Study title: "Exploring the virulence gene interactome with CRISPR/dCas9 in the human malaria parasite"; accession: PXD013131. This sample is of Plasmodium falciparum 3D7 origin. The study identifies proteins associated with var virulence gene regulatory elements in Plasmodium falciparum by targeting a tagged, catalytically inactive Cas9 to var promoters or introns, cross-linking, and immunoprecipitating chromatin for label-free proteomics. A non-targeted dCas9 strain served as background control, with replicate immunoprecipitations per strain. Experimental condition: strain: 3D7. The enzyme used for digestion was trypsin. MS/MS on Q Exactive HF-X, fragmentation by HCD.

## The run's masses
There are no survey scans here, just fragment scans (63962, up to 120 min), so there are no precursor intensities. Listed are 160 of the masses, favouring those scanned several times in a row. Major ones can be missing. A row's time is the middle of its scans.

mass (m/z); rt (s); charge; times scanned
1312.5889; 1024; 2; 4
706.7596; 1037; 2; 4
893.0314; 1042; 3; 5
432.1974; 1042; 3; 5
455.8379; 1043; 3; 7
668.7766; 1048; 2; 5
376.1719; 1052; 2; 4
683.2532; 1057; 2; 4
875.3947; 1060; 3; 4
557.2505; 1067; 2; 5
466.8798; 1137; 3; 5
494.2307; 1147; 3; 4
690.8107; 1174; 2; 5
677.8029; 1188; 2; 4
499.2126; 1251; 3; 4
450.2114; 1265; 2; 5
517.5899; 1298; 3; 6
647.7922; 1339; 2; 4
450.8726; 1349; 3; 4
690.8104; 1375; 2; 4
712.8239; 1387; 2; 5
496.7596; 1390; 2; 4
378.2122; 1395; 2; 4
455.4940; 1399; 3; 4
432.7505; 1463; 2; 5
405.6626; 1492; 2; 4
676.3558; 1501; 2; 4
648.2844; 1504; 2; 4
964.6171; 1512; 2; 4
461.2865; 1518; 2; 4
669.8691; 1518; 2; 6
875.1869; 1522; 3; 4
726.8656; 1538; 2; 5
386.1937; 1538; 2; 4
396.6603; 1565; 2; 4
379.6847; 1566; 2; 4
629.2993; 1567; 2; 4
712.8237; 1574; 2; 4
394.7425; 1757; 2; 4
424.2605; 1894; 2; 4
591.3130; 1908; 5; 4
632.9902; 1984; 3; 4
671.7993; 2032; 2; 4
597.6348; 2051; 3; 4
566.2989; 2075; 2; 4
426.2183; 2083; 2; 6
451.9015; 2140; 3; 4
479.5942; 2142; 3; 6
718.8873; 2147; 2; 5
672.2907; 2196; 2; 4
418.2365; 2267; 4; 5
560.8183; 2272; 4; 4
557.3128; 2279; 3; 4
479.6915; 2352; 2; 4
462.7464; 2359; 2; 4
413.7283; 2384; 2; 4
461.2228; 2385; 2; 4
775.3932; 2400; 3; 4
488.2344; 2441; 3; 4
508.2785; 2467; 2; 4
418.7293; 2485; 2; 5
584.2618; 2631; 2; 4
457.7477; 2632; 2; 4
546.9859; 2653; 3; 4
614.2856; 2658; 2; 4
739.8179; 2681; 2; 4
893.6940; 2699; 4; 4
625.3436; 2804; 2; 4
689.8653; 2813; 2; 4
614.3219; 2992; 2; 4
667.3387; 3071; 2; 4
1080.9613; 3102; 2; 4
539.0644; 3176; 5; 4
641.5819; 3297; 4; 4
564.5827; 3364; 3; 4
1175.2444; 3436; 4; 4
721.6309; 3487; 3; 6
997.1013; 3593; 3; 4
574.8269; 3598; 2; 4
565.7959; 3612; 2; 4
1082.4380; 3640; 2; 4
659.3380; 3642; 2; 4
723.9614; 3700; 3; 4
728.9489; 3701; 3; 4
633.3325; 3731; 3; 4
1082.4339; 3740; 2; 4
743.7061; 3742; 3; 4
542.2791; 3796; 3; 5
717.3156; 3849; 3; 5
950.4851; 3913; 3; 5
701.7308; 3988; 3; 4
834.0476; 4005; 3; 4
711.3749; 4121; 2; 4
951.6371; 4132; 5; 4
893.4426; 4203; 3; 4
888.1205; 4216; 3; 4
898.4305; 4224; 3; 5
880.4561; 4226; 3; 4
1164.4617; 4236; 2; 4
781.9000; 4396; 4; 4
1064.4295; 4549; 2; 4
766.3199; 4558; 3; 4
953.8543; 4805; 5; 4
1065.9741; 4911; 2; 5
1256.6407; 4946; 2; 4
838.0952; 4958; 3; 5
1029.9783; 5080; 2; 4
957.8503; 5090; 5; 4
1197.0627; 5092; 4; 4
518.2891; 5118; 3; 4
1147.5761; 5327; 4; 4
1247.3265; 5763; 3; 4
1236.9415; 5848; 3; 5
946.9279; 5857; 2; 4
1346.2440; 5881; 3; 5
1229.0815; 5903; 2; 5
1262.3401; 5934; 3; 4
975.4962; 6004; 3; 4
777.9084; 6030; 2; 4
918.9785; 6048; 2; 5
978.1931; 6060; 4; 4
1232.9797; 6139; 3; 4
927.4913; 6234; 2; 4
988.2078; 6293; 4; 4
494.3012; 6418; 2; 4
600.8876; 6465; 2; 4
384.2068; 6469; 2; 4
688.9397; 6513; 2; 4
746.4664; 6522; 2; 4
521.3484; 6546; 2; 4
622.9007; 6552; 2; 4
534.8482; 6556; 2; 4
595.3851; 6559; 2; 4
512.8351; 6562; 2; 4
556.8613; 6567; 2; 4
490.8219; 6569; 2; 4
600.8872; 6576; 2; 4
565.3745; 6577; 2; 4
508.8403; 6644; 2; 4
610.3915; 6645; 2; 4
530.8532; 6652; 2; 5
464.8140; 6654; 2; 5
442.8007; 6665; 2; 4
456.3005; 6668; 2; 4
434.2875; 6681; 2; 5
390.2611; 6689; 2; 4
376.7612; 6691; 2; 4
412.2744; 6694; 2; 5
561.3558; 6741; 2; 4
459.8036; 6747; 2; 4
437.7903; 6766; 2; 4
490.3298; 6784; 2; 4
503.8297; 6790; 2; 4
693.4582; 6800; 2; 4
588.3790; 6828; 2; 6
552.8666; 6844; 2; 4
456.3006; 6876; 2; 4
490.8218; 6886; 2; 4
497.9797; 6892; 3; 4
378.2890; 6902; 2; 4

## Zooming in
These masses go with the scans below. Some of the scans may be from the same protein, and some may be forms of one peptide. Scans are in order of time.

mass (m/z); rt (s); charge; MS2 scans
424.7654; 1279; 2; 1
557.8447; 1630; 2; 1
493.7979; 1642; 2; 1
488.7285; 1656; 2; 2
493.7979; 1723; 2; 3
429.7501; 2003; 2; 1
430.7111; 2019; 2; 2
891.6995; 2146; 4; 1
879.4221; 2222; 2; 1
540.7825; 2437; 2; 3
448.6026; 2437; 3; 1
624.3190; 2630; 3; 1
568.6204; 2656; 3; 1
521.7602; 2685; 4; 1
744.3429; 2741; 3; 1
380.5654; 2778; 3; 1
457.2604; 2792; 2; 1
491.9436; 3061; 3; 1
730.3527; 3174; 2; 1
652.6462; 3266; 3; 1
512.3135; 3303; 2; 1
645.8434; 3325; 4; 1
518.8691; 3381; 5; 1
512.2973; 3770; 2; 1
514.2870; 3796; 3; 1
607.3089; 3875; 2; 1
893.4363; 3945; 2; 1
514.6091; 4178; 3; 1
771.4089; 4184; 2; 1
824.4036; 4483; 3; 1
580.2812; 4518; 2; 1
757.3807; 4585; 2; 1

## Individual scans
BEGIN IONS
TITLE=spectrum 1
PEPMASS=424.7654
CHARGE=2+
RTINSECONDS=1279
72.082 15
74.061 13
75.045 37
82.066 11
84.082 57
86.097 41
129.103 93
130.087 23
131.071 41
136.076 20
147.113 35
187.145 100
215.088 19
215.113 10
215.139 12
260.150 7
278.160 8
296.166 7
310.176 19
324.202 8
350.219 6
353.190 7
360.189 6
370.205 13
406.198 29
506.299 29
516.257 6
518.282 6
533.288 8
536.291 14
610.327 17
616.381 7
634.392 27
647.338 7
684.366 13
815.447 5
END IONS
Peak annotations: y1 +K (147.113) | y2 +Y (310.176) | y4 +PV (506.299) | y5 +K (634.392) | b2 +TI (215.139) | y1-H2O (129.103) | y1-NH3 (130.087) | a1 (74.061) | a2 (187.145) | internal-PVY (360.189) | immonium V (72.082) | immonium K-NH3 (84.082) | immonium L/I (86.097) | immonium Y (136.076)
Putative peptide: TIKPVYK, more likely than not, 75%; else other, less likely, 25%
Protein: Inner membrane complex protein 1f, putative (PF3D7_1351700, A0A5K1K988), if the peptide is right

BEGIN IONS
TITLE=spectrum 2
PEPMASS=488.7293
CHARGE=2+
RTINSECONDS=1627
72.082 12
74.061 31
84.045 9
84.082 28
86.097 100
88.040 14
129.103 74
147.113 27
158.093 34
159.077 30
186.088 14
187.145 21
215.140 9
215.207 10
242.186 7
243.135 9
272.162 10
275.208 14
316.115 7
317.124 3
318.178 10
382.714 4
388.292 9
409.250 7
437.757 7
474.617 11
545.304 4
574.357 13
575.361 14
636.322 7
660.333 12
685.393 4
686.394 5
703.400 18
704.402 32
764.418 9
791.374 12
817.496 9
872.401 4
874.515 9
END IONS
Peak annotations: y1 +K (147.113) | y3 +NG (318.178) | y5 +NL (545.304) | y6 +D (660.333) | y7 +M (791.374) | b2 +NA (186.088) | y1-H2O (129.103) | a2 (158.093) | immonium K-NH3 (84.082) | immonium L/I (86.097) | immonium D (88.040)
Putative peptide: NAMDNLNGK, almost certain, 99%
Protein: Polyadenylate-binding protein (PF3D7_1224300, Q8I5H4)

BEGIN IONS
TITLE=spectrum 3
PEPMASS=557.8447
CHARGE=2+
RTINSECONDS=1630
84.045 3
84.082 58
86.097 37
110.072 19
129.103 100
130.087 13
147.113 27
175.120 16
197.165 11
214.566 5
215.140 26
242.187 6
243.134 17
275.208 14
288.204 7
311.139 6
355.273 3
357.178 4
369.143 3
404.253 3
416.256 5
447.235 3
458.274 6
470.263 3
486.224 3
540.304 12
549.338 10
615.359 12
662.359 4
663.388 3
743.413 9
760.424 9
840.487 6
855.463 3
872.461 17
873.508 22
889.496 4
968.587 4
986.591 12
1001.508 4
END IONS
Peak annotations: y1 +K (147.113) | y2 +K (275.208) | y3 +E (404.253) | y6 +NEL (760.424) | y7 +I (873.508) | y8 +L (986.591) | b2 +KL (242.187) | b3 +I (355.273) | b7 (840.487) | b8 +K (968.587) | y1-H2O (129.103) | y1-NH3 (130.087) | p-NH3^2+ (549.338) | internal-INE (357.178) | internal-LINE (470.263) | internal-NELE (486.224) | immonium E-H2O (84.045) | immonium K-NH3 (84.082) | immonium L/I (86.097)
Putative peptide: KLINELEKK, almost certain, 99%
Protein: 40S ribosomal protein S7 (PF3D7_1302800, Q8IET7)

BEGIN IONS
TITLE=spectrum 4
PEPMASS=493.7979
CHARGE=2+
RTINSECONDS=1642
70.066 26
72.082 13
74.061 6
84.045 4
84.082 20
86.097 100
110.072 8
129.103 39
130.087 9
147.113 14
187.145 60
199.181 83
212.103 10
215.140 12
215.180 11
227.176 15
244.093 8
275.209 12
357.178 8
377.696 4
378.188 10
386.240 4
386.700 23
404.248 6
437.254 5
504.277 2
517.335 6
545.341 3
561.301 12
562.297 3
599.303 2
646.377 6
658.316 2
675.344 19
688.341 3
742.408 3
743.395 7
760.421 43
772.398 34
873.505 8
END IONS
Relative to scan 3, the neutral mass is about 128.09 Da lighter. The peaks in common include scan 3's y1, y2, y3, y6 and y7. Moved by the same mass: that scan's b3 to 227.176 (b2 here).
Peak annotations: y1 +K (147.113) | y2 +K (275.209) | y3 +E (404.248) | y4 +L (517.335) | y5 +E (646.377) | y6 +N (760.421) | y7 +I (873.505) | y7^2+ (437.254) | b2 +LI (227.176) | y1-H2O (129.103) | y1-NH3 (130.087) | y3-H2O (386.240) | y6-H2O (742.408) | y6-NH3 (743.395) | a2 (199.181) | internal-NE (244.093) | internal-INE (357.178) | immonium E-H2O (84.045) | immonium K-NH3 (84.082) | immonium L/I (86.097)
Putative peptide: LINELEKK, highly likely, 85%; else IINEIEKK, less likely, 15%
The sequence fits with Ile and with Leu.
Protein: 40S ribosomal protein S7 (PF3D7_1302800, Q8IET7)

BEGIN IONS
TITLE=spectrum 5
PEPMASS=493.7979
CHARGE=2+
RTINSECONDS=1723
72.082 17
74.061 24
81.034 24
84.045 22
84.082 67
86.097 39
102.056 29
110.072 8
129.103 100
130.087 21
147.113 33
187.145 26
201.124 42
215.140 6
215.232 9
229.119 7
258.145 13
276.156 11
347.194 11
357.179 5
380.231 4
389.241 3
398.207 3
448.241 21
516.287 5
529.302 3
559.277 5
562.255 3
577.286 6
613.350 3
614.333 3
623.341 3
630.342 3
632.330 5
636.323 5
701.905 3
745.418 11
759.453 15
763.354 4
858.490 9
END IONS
Relative to scan 3, this peptide measures about 128.09 Da lighter. Recurring here: scan 3's y1. Shifted by that mass: that scan's y3 to 276.156 (y2 here), y6 to 632.330 (y5 here), y7 to 745.418 (y6 here), y8 to 858.490 (y7 here).
Peak annotations: y1 +K (147.113) | y2 +E (276.156) | y3 +L (389.241) | y5 +NE (632.330) | y6 +I (745.418) | y7 +L (858.490) | y1-H2O (129.103) | y1-NH3 (130.087) | y2-H2O (258.145) | internal-INE (357.179) | immonium E-H2O (84.045) | immonium K-NH3 (84.082) | immonium L/I (86.097) | immonium E (102.056)
Putative peptide: KLINELEK, almost certain, 99%
Protein: 40S ribosomal protein S7 (PF3D7_1302800, Q8IET7)

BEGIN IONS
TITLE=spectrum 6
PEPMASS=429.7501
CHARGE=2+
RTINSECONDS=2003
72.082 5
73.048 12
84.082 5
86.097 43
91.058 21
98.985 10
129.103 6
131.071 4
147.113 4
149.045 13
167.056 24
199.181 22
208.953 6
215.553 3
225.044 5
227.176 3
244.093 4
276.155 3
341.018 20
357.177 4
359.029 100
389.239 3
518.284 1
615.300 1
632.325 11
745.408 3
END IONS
Against scan 4, the neutral mass is about 128.10 Da lighter. The peaks in common include scan 4's b2 and y1. Moved by the same mass: scan 4's y3 to 276.155 (y2 here), y4 to 389.239 (y3 here), y5 to 518.284 (y4 here), y6 to 632.325 (y5 here), y7 to 745.408 (y6 here).
Peak annotations: y1 +K (147.113) | y2 +E (276.155) | y3 +L (389.239) | y4 +E (518.284) | y5 +N (632.325) | y6 +I (745.408) | b2 +LI (227.176) | y1-H2O (129.103) | y5-NH3 (615.300) | a2 (199.181) | internal-INE (357.177) | immonium K-NH3 (84.082) | immonium L/I (86.097)
Putative peptide: LINELEK, highly likely, 90%; else IINEIEK, less likely, 5%
The sequence fits with Ile and with Leu.
Protein: 40S ribosomal protein S7 (PF3D7_1302800, Q8IET7)

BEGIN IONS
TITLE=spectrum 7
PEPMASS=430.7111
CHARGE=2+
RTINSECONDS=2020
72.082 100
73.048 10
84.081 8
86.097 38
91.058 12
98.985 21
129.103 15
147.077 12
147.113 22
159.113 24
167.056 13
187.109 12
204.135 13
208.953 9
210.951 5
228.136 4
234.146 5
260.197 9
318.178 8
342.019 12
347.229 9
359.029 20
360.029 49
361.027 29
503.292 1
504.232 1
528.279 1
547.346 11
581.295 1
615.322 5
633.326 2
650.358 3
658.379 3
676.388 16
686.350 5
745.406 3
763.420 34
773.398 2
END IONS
Peak annotations: y1 +K (147.113) | y2 +S (234.146) | y4 +FF (528.279) | y5 +S (615.322) | y6 +A (686.350) | y7 +S (773.398) | y1-H2O (129.103) | a2 (147.077) | immonium K-NH3 (84.081)
Putative peptide: SSASFFSK, highly likely, 90%
Protein: Replication factor C subunit 5, putative (PF3D7_1111100, Q8IIQ1)

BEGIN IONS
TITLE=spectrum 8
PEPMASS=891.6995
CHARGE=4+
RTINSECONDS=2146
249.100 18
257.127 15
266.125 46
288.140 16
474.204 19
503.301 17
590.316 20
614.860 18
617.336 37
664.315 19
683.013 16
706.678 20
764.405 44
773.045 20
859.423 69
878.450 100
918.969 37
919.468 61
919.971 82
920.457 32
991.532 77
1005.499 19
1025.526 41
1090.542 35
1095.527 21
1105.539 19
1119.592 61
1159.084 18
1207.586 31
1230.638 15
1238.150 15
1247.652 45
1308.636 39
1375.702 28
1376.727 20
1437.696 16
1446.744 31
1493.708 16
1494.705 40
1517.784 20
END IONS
Peak annotations: y5 (617.336) | y6 +F (764.405) | y7 +N (878.450) | y8 +L (991.532) | y9 +Q (1119.592) | y10 +Q (1247.652) | y11 +Q (1375.702) | y12 +A (1446.744) | y13 +A (1517.784) | b2 +HQ (266.125) | b6 (664.315) | b10 (1090.542) | b19^3+ (706.678) | b21^3+ +AQ (773.045) | b2-NH3 (249.100)
Putative peptide: HQQAAQQQAVHQQAVHQQAAQQQLNFNTNLR, highly likely, 90%
Protein: Polyadenylate-binding protein (PF3D7_1224300, Q8I5H4)

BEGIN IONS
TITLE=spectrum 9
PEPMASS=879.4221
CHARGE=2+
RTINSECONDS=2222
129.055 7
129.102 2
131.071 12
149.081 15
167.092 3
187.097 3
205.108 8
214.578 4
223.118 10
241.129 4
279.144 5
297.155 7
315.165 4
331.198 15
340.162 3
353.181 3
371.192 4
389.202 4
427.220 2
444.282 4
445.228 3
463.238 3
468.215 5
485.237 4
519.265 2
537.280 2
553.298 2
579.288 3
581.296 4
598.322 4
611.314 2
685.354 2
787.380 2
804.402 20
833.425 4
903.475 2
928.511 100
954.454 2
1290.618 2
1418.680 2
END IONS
Peak annotations: y5 (579.288) | y7 +PQ (804.402) | y8 +V (903.475) | y11 +MQQ (1290.618) | y12 +Q (1418.680) | b3 +NPQ (340.162) | b4 +Q (468.215) | b8 (954.454) | y1-H2O (129.102) | y7-NH3 (787.380)
Putative peptide: NPQQMQQVPQGNNFK, highly likely, 90%
Protein: Polyadenylate-binding protein (PF3D7_1224300, Q8I5H4)

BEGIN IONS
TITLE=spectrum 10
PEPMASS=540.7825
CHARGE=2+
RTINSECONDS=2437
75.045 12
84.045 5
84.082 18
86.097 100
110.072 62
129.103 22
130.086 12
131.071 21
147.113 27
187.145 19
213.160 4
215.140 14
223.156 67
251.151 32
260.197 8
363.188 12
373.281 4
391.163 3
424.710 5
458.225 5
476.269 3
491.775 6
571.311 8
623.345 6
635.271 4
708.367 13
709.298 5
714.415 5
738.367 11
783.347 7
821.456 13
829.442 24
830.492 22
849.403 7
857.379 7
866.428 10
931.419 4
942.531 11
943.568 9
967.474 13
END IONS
Peak annotations: y1 +K (147.113) | y3 +SE (363.188) | y4 +I (476.269) | y5 +F (623.345) | y6 +D (738.367) | y7 +Q (866.428) | y8 +T (967.474) | b2 +IT (215.140) | b4 +QD (458.225) | y1-H2O (129.103) | y1-NH3 (130.086) | y7-NH3 (849.403) | y7-H2O^2+ (424.710) | a2 (187.145) | internal-QDF (391.163) | immonium E-H2O (84.045) | immonium K-NH3 (84.082) | immonium L/I (86.097)
Putative peptide: ITQDFISEK, almost certain, 99%
Protein: Signal peptidase complex subunit 2 (SPC25, Q9NFA0)

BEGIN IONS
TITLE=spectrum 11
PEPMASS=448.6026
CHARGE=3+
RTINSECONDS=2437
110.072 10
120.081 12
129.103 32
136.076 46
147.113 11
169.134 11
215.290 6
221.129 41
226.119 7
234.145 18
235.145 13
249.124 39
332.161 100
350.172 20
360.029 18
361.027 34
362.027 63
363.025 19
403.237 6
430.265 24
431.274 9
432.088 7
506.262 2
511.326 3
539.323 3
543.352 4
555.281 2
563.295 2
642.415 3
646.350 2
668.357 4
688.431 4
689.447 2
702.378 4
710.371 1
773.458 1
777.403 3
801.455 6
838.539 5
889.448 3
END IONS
Peak annotations: y1 +K (147.113) | y2 +S (234.145) | y4 +PV (430.265) | y5 +I (543.352) | y6 +V (642.415) | y8 +PV (838.539) | b4 (506.262) | b6 +PV (702.378) | b7 +V (801.455) | y1-H2O (129.103) | a2 (235.145) | a3 (350.172) | a7 (773.458) | immonium Y (136.076)
Putative peptide: YVDKPVVIPVSK, almost certain, 99%
Protein: Inner membrane complex protein 1f, putative (PF3D7_1351700, A0A5K1K988)

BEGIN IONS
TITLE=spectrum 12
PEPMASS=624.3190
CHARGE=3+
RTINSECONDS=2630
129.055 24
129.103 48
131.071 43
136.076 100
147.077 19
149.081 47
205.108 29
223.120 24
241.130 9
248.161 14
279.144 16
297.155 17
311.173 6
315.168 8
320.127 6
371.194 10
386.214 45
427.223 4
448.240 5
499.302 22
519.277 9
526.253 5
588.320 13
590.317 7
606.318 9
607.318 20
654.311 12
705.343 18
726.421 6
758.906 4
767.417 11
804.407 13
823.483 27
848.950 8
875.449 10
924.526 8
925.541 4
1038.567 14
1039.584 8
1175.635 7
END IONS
Peak annotations: y3 +PNR (386.214) | y4 +L (499.302) | y6 +NI (726.421) | y7 +P (823.483) | y8 +T (924.526) | y9 +N (1038.567) | y10 +H (1175.635) | y10^2+ (588.320) | y14^2+ (767.417) | y15^2+ +Y (848.950) | y14-NH3^2+ (758.906) | b3-H2O (320.127) | a2 (147.077) | immonium Y (136.076)
Putative peptide: SSYGTSIHNTPNILPNR, almost certain, 99%
Protein: Inner membrane complex protein 1f, putative (PF3D7_1351700, A0A5K1K988)

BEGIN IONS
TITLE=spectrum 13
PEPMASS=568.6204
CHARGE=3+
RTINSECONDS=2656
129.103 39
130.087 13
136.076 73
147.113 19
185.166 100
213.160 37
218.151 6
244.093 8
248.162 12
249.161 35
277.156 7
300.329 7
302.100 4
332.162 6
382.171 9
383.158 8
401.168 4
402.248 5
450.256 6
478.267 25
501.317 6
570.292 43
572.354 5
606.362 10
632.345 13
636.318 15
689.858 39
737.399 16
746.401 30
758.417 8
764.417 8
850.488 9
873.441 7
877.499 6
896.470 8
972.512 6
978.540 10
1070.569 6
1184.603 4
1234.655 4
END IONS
Peak annotations: y1 +K (147.113) | y2 +A (218.151) | y4 +PY (478.267) | y5 +K (606.362) | y6 +M (737.399) | y7 +L (850.488) | y9 +GY (1070.569) | b2 +LY (277.156) | y1-H2O (129.103) | y1-NH3 (130.087) | a2 (249.161) | internal-PYA (332.162) | immonium Y (136.076)
Putative peptide: LYNENGYLMKPYAK, almost certain, 99%
Protein: Signal peptidase complex subunit 2 (SPC25, Q9NFA0)

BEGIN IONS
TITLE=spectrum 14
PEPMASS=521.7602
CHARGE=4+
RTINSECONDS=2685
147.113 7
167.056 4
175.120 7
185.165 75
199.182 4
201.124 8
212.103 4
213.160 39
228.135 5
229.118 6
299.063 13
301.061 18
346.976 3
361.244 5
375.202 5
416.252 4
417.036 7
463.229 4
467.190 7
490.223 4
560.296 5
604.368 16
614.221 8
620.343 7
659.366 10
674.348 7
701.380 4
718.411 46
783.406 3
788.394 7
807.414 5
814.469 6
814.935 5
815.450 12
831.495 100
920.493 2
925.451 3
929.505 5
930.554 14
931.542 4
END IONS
Peak annotations: y1 +R (175.120) | y3 +AE (375.202) | y4 +D (490.223) | y6 +LA (674.348) | y7 +N (788.394) | y8 +H (925.451) | y8^2+ (463.229) | b6 (620.343) | b7 +Y (783.406)
Putative peptide: KSLGYAYVNYHNLADAER, highly likely, 90%
Protein: Polyadenylate-binding protein (PF3D7_1224300, Q8I5H4)

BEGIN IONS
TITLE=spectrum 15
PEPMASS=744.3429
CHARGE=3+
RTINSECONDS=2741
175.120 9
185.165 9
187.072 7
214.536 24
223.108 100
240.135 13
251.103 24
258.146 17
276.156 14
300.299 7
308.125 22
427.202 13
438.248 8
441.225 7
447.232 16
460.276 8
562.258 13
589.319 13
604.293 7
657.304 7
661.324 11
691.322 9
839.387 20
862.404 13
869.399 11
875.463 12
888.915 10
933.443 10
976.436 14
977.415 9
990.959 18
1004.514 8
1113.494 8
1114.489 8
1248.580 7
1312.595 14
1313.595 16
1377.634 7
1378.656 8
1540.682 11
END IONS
Peak annotations: y2 +EK (276.156) | y4 +AI (460.276) | y5 +E (589.319) | y8^2+ +SAK (438.248) | y9 +E (1004.514) | y11 +DE (1248.580) | y12 +E (1377.634) | y13 +Y (1540.682) | y14^2+ +H (839.387) | y15^2+ +V (888.915) | y17^2+ +GF (990.959) | b2 +SY (251.103) | b3 +G (308.125) | b6 +FVH (691.322) | y2-H2O (258.146) | a2 (223.108) | internal-GFVH (441.225)
Putative peptide: SYGFVHYEDEESAKEAIEK, almost certain, 99%
Protein: Polyadenylate-binding protein (PF3D7_1224300, Q8I5H4)

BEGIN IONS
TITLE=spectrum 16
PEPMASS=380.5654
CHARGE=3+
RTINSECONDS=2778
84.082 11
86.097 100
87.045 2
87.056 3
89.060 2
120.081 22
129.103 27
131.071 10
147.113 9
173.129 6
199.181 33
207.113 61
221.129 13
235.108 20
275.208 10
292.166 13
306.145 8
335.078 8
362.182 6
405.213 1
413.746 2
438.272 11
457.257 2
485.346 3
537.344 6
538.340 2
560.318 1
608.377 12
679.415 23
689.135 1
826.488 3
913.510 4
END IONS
Peak annotations: y1 +K (147.113) | y2 +K (275.208) | y3 +Y (438.272) | y4 +V (537.344) | y5 +A (608.377) | y6 +A (679.415) | y7 +F (826.488) | y7^2+ (413.746) | y8 +S (913.510) | y8^2+ (457.257) | y1-H2O (129.103) | a2 (199.181) | internal-SF-CO (207.113) | internal-SF (235.108) | internal-YK (292.166) | internal-SFA (306.145) | internal-AAVY (405.213) | immonium K-NH3 (84.082) | immonium L/I (86.097) | immonium F (120.081)
Putative peptide: LISFAAVYKK, almost certain, 99%
Protein: 40S ribosomal protein S7 (PF3D7_1302800, Q8IET7)

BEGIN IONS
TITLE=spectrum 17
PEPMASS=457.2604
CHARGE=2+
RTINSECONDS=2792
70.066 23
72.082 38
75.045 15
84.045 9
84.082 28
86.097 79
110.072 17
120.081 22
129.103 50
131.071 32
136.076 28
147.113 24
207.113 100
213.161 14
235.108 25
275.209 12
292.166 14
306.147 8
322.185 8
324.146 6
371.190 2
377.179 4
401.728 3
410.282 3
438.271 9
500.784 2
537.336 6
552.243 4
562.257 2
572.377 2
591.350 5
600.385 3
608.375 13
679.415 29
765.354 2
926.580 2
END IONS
Against scan 16, the neutral mass is about 226.17 Da lighter. Recurring here: that scan's y1, y2, y3, y4, y5 and y6.
Peak annotations: y1 +K (147.113) | y2 +K (275.209) | y3 +Y (438.271) | y4 +V (537.336) | y5 +A (608.375) | y6 +A (679.415) | b2 +SF (235.108) | b3 +A (306.147) | b4 +A (377.179) | y1-H2O (129.103) | y5-NH3 (591.350) | a2 (207.113) | internal-YK (292.166) | immonium V (72.082) | immonium K-NH3 (84.082) | immonium F (120.081) | immonium Y (136.076)
Putative peptide: SFAAVYKK, almost certain, 99%
Protein: 40S ribosomal protein S7 (PF3D7_1302800, Q8IET7)

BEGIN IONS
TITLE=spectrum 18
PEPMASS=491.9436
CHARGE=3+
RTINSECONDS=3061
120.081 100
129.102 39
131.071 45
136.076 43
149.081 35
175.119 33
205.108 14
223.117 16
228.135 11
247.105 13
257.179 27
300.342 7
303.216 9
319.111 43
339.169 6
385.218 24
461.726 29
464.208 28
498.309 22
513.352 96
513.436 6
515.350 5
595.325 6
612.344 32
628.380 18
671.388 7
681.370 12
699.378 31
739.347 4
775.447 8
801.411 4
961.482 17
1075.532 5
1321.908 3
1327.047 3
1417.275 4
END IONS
Peak annotations: y1 +R (175.119) | y2 +K (303.216) | y4 +PI (513.352) | y4^2+ (257.179) | y5 +D (628.380) | y6 +F (775.447) | b3 +RLD (385.218) | b4 +L (498.309) | b5 +N (612.344) | b6 +S (699.378) | b8 +FD (961.482) | b5-NH3 (595.325) | b6-H2O (681.370) | a6 (671.388) | internal-LN (228.135) | immonium F (120.081)
Putative peptide: RLDLNSFDPIKR, almost certain, 99%
Protein: Inner membrane complex protein 1f, putative (PF3D7_1351700, A0A5K1K988)

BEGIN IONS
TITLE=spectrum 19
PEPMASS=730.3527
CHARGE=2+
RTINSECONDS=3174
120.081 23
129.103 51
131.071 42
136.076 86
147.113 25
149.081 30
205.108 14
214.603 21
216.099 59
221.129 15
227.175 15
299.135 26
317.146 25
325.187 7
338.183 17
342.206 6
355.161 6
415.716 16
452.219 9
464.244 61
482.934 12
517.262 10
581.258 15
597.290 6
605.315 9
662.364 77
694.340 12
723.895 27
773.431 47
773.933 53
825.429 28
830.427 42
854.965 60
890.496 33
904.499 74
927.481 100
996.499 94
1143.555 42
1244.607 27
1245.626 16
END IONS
Peak annotations: y2 +YR (338.183) | y5 +PNI (662.364) | y6 +Y (825.429) | y8 +GN (996.499) | y9 +F (1143.555) | y10 +T (1244.607) | b2 +TN (216.099) | b3 +T (317.146) | b3-H2O (299.135) | internal-PNI (325.187) | immonium F (120.081) | immonium Y (136.076)
Putative peptide: TNTFGNYPNIYR, almost certain, 99%
Protein: Inner membrane complex protein 1f, putative (PF3D7_1351700, A0A5K1K988)

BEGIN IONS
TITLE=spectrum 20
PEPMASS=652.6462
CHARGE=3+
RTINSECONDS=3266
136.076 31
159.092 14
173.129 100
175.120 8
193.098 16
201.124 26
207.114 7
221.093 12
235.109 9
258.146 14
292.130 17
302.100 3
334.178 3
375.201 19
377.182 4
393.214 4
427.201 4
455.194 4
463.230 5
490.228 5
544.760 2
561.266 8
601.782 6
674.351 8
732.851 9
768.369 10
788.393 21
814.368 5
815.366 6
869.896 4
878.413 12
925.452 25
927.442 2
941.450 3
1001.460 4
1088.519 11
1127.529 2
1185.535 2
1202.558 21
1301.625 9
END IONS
Against scan 14, the neutral mass is about 128.09 Da lighter. Shared peaks include scan 14's y1, y3, y4, y6, y7, y8 and y8^2+.
Peak annotations: y1 +R (175.120) | y3 +AE (375.201) | y4 +D (490.228) | y5 +A (561.266) | y6 +L (674.351) | y7 +N (788.393) | y8 +H (925.452) | y8^2+ (463.230) | y9 +Y (1088.519) | y9^2+ (544.760) | y10 +N (1202.558) | y10^2+ (601.782) | y11 +V (1301.625) | y12^2+ +Y (732.851) | y13^2+ +A (768.369) | y15^2+ +GY (878.413) | b2 +SL (201.124) | b3 +G (258.146) | y10-NH3 (1185.535) | y15-NH3^2+ (869.896) | a2 (173.129) | internal-GY-CO (193.098) | internal-YA-CO (207.114) | internal-GY (221.093) | internal-YA (235.109) | internal-GYA (292.130) | internal-LGY (334.178) | internal-YVN (377.182) | internal-GYAY (455.194) | immonium Y (136.076)
Putative peptide: SLGYAYVNYHNLADAER, almost certain, 99%
Protein: Polyadenylate-binding protein (PF3D7_1224300, Q8I5H4)

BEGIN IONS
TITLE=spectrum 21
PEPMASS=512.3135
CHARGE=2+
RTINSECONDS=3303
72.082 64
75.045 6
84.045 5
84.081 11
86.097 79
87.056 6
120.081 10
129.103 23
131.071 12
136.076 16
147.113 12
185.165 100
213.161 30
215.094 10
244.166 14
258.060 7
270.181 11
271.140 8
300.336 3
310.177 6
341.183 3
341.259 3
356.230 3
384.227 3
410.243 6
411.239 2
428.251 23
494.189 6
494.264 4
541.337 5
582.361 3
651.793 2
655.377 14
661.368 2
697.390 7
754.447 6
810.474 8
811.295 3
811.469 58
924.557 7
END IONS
Peak annotations: y1 +K (147.113) | y2 +P (244.166) | y4 +PS (428.251) | y5 +L (541.337) | y6 +N (655.377) | y7 +V (754.447) | y8 +G (811.469) | y9 +L (924.557) | b2 +VL (213.161) | b3 +G (270.181) | y1-H2O (129.103) | y4-H2O (410.243) | a2 (185.165) | internal-GVN (271.140) | internal-LGVN (384.227) | immonium V (72.082) | immonium K-NH3 (84.081) | immonium L/I (86.097) | immonium N (87.056)
Putative peptide: VLGVNLPSPK, almost certain, 99%
Protein: Multiprotein-bridging factor 1, putative (PF3D7_1128200, Q8II81)

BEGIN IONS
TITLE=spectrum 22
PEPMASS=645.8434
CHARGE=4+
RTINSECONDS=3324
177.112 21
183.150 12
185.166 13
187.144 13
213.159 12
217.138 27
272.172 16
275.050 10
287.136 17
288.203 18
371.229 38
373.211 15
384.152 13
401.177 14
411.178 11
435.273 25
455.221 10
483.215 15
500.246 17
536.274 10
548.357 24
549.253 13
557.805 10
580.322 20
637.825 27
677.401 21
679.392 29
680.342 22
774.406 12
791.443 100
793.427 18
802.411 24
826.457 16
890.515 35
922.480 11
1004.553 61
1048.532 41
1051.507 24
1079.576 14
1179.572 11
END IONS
Peak annotations: no ion series assigned
Putative peptide: unassigned

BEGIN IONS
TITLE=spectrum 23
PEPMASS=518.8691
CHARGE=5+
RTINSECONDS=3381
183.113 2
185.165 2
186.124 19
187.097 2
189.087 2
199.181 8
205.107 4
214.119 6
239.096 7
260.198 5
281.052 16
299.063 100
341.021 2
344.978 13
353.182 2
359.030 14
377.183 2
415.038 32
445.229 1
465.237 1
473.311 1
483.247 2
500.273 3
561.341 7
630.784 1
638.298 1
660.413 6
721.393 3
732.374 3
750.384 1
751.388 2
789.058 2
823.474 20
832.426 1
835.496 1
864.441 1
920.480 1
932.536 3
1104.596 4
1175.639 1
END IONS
Peak annotations: y2 +LK (260.198) | y6 (732.374) | y9 +PFK (1104.596) | y10 +A (1175.639) | y16^2+ (920.480) | y20^3+ (750.384) | b7 (751.388) | a2 (199.181)
Putative peptide: ILDTNGHLLDGHEAPFKDEEVLK, highly likely, 90%
Protein: 2-oxoisovalerate dehydrogenase subunit alpha (PF3D7_1312600, Q8IEJ6)
Likely co-fragmented peptide: NVYVGPFIK (2+), giving b2 (214.119) | b3 (377.183) | y5 (561.341) | y6 (660.413) | y7 (823.474)

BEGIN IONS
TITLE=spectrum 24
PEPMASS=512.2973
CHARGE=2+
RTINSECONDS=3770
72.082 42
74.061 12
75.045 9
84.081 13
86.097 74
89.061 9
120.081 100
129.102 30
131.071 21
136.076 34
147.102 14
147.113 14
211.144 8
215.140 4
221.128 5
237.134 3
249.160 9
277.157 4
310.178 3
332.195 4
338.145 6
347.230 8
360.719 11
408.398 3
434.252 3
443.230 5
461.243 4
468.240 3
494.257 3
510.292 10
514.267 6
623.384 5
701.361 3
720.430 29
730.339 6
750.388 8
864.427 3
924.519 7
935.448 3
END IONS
Peak annotations: y1 +K (147.113) | y3 +SI (347.230) | y4 +Y (510.292) | y5 +I (623.384) | y6 +P (720.430) | y6^2+ (360.719) | y7^2+ +F (434.252) | y8 +G (924.519) | a2 (129.102) | internal-PI (211.144) | internal-IY-CO (249.160) | internal-IY (277.157) | internal-PIYS (461.243) | immonium V (72.082) | immonium K-NH3 (84.081) | immonium L/I (86.097) | immonium F (120.081) | immonium Y (136.076)
Putative peptide: VGFPIYSIK, almost certain, 99%
Protein: Uncharacterized protein (PF3D7_1315000, Q8IEG5)

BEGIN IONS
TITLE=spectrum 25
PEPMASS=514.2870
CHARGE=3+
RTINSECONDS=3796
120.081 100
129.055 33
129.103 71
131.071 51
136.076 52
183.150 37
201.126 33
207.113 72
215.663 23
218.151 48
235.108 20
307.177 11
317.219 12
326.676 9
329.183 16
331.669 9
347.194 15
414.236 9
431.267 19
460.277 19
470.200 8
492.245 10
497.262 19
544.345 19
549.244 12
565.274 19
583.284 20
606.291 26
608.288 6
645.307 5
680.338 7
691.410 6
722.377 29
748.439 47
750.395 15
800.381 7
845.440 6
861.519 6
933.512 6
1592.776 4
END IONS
Peak annotations: y3 +LGK (317.219) | y4 +N (431.267) | y5 +L (544.345) | y6 +F (691.410) | y7 +G (748.439) | y8 +I (861.519) | b5 (470.200) | b6 +I (583.284) | b7 +P (680.338) | y1-H2O (129.103) | y4-NH3 (414.236) | b6-H2O (565.274) | b7-H2O^2+ (331.669) | immonium F (120.081)
Putative peptide: GSTHSIPIGFLNLGK, almost certain, 99%
Protein: Ribosomal protein L1, putative (PF3D7_1368400, Q8ID26)

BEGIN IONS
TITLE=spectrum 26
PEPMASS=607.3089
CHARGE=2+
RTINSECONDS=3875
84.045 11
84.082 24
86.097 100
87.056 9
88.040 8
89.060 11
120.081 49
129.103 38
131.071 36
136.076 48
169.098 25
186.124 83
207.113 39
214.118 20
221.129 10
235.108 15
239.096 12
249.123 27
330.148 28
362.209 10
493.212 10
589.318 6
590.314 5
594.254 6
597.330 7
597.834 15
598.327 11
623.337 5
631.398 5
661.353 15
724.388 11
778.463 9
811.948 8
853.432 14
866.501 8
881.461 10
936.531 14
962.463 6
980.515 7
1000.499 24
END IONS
Peak annotations: y5 (623.337) | y6 +T (724.388) | y7 +E (853.432) | y8 +F (1000.499) | b2 +NV (214.118) | y1-H2O (129.103) | a1 (87.056) | a2 (186.124) | immonium E-H2O (84.045) | immonium K-NH3 (84.082) | immonium L/I (86.097) | immonium F (120.081)
Putative peptide: NVFETSFELK, highly likely, 90%
Protein: Signal peptidase complex subunit 2 (SPC25, Q9NFA0)

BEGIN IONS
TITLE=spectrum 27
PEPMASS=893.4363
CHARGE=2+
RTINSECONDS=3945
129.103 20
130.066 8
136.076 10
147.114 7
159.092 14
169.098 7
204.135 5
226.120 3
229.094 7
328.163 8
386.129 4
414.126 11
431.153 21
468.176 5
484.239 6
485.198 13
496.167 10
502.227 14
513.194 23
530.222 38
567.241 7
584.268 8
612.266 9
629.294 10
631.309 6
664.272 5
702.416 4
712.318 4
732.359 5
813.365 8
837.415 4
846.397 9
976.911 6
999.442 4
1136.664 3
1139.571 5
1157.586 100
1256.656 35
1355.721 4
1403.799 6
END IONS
Peak annotations: y1 +K (147.114) | y4 +YSS (484.239) | y5 +F (631.309) | y6 +T (732.359) | y7 +N (846.397) | y10 +PTI (1157.586) | y11 +V (1256.656) | y12 +V (1355.721) | b4 (431.153) | b5 +V (530.222) | b6 +V (629.294) | y1-H2O (129.103) | y10-H2O (1139.571) | b4-NH3 (414.126) | b5-NH3 (513.194) | b6-NH3 (612.266) | a5 (502.227) | internal-NN (229.094) | internal-NNV (328.163) | immonium Y (136.076)
Putative peptide: SDNNVVPTINTFYSSK, almost certain, 99%
Protein: Inner membrane complex protein 1f, putative (PF3D7_1351700, A0A5K1K988)

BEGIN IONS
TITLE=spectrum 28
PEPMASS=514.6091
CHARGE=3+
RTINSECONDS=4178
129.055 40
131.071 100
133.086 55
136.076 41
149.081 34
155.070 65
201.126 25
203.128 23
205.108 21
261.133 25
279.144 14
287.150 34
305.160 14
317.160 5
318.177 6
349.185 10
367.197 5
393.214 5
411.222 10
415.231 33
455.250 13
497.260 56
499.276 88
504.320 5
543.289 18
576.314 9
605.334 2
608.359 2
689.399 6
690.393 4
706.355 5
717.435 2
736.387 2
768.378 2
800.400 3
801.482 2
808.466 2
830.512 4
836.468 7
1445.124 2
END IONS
Peak annotations: y4 (318.177) | y5 +P (415.231) | y7 +GA (543.289) | y8 +Y (706.355) | b5 (576.314) | b6 +I (689.399) | b7 +F (836.468) | a2 (201.126) | immonium Y (136.076)
Putative peptide: DLPHIIFYGAPGGGK, highly likely, 90%
Protein: Replication factor C subunit 5, putative (PF3D7_1111100, Q8IIQ1)

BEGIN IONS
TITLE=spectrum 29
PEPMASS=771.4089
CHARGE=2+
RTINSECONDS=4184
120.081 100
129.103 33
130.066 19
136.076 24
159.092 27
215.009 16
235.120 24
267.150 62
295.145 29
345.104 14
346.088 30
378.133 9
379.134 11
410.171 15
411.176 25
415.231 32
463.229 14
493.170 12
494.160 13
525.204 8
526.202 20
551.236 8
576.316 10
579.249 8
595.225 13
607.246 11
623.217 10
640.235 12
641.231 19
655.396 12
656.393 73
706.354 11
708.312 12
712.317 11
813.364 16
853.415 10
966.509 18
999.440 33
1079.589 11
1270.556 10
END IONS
Same neutral mass as scan 28, in a different charge state and at about the same time. Shared peaks include scan 28's b5, y5 and y8.
Peak annotations: y5 (415.231) | y8 +YGA (706.354) | y9 +F (853.415) | y10 +I (966.509) | y11 +I (1079.589) | b4 (463.229) | b5 +I (576.316) | y1-H2O (129.103) | immonium F (120.081) | immonium Y (136.076)
Putative peptide: DLPHIIFYGAPGGGK, highly likely, 90%
Protein: Replication factor C subunit 5, putative (PF3D7_1111100, Q8IIQ1)

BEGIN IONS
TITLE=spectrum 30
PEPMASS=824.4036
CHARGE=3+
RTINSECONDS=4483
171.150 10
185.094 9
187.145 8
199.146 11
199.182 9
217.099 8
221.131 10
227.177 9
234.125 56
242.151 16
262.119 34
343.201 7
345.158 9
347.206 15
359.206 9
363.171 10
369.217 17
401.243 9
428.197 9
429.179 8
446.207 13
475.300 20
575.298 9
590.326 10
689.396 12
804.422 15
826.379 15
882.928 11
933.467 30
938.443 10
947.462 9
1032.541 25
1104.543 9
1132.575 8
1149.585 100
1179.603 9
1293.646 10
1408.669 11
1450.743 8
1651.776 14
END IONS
Peak annotations: y3 +ATR (347.206) | y4 +K (475.300) | y5 +D (590.326) | y6 +V (689.396) | y7 +D (804.422) | y8 +E (933.467) | y9 +V (1032.541) | y10 +F (1179.603) | y11 +N (1293.646) | y12 +D (1408.669) | y14 +NE (1651.776) | y14^2+ (826.379) | y15^2+ +L (882.928) | y19^2+ (1104.543) | b2 +NF (262.119) | b3 +T (363.171) | y16-NH3^2+ (938.443) | b3-H2O (345.158) | b4-H2O (446.207) | a2 (234.125) | internal-LQ (242.151) | internal-TLQ (343.201)
Putative peptide: NFTTLQLNEDNFVEDVDKATR isolated at M+2, almost certain, 99%
Protein: Ribosomal protein L1, putative (PF3D7_1368400, Q8ID26)

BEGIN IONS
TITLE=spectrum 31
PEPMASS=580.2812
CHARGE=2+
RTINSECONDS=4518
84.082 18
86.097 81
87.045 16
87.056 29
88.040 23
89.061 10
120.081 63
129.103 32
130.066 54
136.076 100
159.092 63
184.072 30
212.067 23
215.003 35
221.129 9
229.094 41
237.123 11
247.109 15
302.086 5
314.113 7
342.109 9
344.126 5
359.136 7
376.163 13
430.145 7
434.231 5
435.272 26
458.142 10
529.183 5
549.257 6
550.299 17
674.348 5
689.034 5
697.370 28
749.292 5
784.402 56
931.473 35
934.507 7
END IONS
Peak annotations: y3 +FLR (435.272) | y4 +D (550.299) | y5 +F (697.370) | y6 +S (784.402) | y7 +F (931.473) | b2 +NN (229.094) | b3 +F (376.163) | b2-NH3 (212.067) | b3-NH3 (359.136) | a1 (87.056) | immonium L/I (86.097) | immonium D (88.040) | immonium F (120.081)
Putative peptide: NNFSFDFLR, almost certain, 99%
Protein: Basal complex transmembrane protein 2 (PF3D7_0704100, C0H4K4)

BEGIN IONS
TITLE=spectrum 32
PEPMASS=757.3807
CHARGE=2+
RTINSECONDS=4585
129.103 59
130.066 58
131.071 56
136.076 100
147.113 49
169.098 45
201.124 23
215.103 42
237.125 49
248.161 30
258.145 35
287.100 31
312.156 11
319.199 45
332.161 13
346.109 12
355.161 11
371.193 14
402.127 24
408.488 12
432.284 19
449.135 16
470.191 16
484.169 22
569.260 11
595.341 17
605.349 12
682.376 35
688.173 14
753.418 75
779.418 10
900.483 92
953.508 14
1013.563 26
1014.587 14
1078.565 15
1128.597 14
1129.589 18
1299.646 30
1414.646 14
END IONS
Peak annotations: y1 +K (147.113) | y2 +T (248.161) | y3 +A (319.199) | y4 +L (432.284) | y5 +Y (595.341) | y6 +S (682.376) | y7 +A (753.418) | y8 +F (900.483) | y9 +L (1013.563) | y10 +D (1128.597) | y12 +GN (1299.646) | b2 +VD (215.103) | y1-H2O (129.103) | b5-NH3 (484.169) | internal-DGN (287.100) | internal-DGND (402.127) | immonium Y (136.076)
Putative peptide: VDGNDLFASYLATK, almost certain, 99%
Protein: 2-oxoisovalerate dehydrogenase subunit alpha (PF3D7_1312600, Q8IEJ6)

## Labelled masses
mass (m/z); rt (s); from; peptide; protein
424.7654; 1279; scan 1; TIKPVYK (uncertain); Inner membrane complex protein 1f, putative (A0A5K1K988), if the peptide is right
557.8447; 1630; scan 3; KLINELEKK; 40S ribosomal protein S7 (Q8IET7)
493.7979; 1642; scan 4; LINELEKK; 40S ribosomal protein S7 (Q8IET7)
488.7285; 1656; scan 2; NAMDNLNGK; Polyadenylate-binding protein (Q8I5H4)
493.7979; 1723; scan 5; KLINELEK; 40S ribosomal protein S7 (Q8IET7)
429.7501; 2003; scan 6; LINELEK; 40S ribosomal protein S7 (Q8IET7)
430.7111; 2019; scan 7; SSASFFSK; Replication factor C subunit 5, putative (Q8IIQ1)
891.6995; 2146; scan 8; HQQAAQQQAVHQQAVHQQAAQQQLNFNTNLR; Polyadenylate-binding protein (Q8I5H4)
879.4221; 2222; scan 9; NPQQMQQVPQGNNFK; Polyadenylate-binding protein (Q8I5H4)
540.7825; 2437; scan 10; ITQDFISEK; SPC25
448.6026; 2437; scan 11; YVDKPVVIPVSK; Inner membrane complex protein 1f, putative (A0A5K1K988)
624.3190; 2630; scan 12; SSYGTSIHNTPNILPNR; Inner membrane complex protein 1f, putative (A0A5K1K988)
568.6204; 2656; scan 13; LYNENGYLMKPYAK; SPC25
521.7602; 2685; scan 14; KSLGYAYVNYHNLADAER; Polyadenylate-binding protein (Q8I5H4)
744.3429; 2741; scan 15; SYGFVHYEDEESAKEAIEK; Polyadenylate-binding protein (Q8I5H4)
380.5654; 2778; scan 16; LISFAAVYKK; 40S ribosomal protein S7 (Q8IET7)
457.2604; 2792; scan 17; SFAAVYKK; 40S ribosomal protein S7 (Q8IET7)
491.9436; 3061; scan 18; RLDLNSFDPIKR; Inner membrane complex protein 1f, putative (A0A5K1K988)
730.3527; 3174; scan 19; TNTFGNYPNIYR; Inner membrane complex protein 1f, putative (A0A5K1K988)
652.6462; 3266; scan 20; SLGYAYVNYHNLADAER; Polyadenylate-binding protein (Q8I5H4)
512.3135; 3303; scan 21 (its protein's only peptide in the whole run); VLGVNLPSPK; Multiprotein-bridging factor 1, putative (Q8II81) (rests on one peptide)
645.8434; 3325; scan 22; not assigned; -
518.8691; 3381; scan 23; ILDTNGHLLDGHEAPFKDEEVLK; 2-oxoisovalerate dehydrogenase subunit alpha (Q8IEJ6)
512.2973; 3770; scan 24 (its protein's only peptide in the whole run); VGFPIYSIK; Uncharacterized protein (Q8IEG5) (rests on one peptide)
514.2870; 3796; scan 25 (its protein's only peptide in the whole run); GSTHSIPIGFLNLGK; Ribosomal protein L1, putative (Q8ID26) (rests on one peptide)
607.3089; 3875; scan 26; NVFETSFELK; SPC25
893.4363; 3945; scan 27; SDNNVVPTINTFYSSK; Inner membrane complex protein 1f, putative (A0A5K1K988)
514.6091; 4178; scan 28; DLPHIIFYGAPGGGK; Replication factor C subunit 5, putative (Q8IIQ1)
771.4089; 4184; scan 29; DLPHIIFYGAPGGGK; Replication factor C subunit 5, putative (Q8IIQ1)
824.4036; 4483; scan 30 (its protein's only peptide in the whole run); NFTTLQLNEDNFVEDVDKATR isolated at M+2; Ribosomal protein L1, putative (Q8ID26) (rests on one peptide)
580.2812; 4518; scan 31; NNFSFDFLR; Basal complex transmembrane protein 2 (C0H4K4)
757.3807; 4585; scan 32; VDGNDLFASYLATK; 2-oxoisovalerate dehydrogenase subunit alpha (Q8IEJ6)

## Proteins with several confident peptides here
- Scans 2, 8, 9, 14, 15 and 20: 6 peptides of Polyadenylate-binding protein (PF3D7_1224300, Q8I5H4). These scans cover residues 55-72, 145-163, 246-254, 593-623 and 752-766 of its 875 residues.
- Scans 3, 4, 5, 6, 16 and 17: 6 peptides of 40S ribosomal protein S7 (PF3D7_1302800, Q8IET7). These scans cover residues 79-87 and 169-178 of its 194 residues.
- Scans 7, 28 and 29: 2 peptides of Replication factor C subunit 5, putative (PF3D7_1111100, Q8IIQ1). These scans cover residues 32-46 and 115-122 of its 349 residues.
- Scans 10, 13 and 26: 3 peptides of Signal peptidase complex subunit 2 (SPC25, Q9NFA0). These scans cover residues 27-35, 137-146 and 148-161 of its 179 residues.
- Scans 11, 12, 18, 19 and 27: 5 peptides of Inner membrane complex protein 1f, putative (PF3D7_1351700, A0A5K1K988). These scans cover residues 484-499, 798-809, 858-869, 1024-1040 and 1156-1167 of its 1318 residues. Scan 1 may belong here too.
- Scans 23 and 32: 2 peptides of 2-oxoisovalerate dehydrogenase subunit alpha (PF3D7_1312600, Q8IEJ6). These scans cover residues 64-86 and 280-293 of its 429 residues.
- Scans 25 and 30: 2 peptides of Ribosomal protein L1, putative (PF3D7_1368400, Q8ID26). These scans cover residues 224-244 and 253-267 of its 320 residues.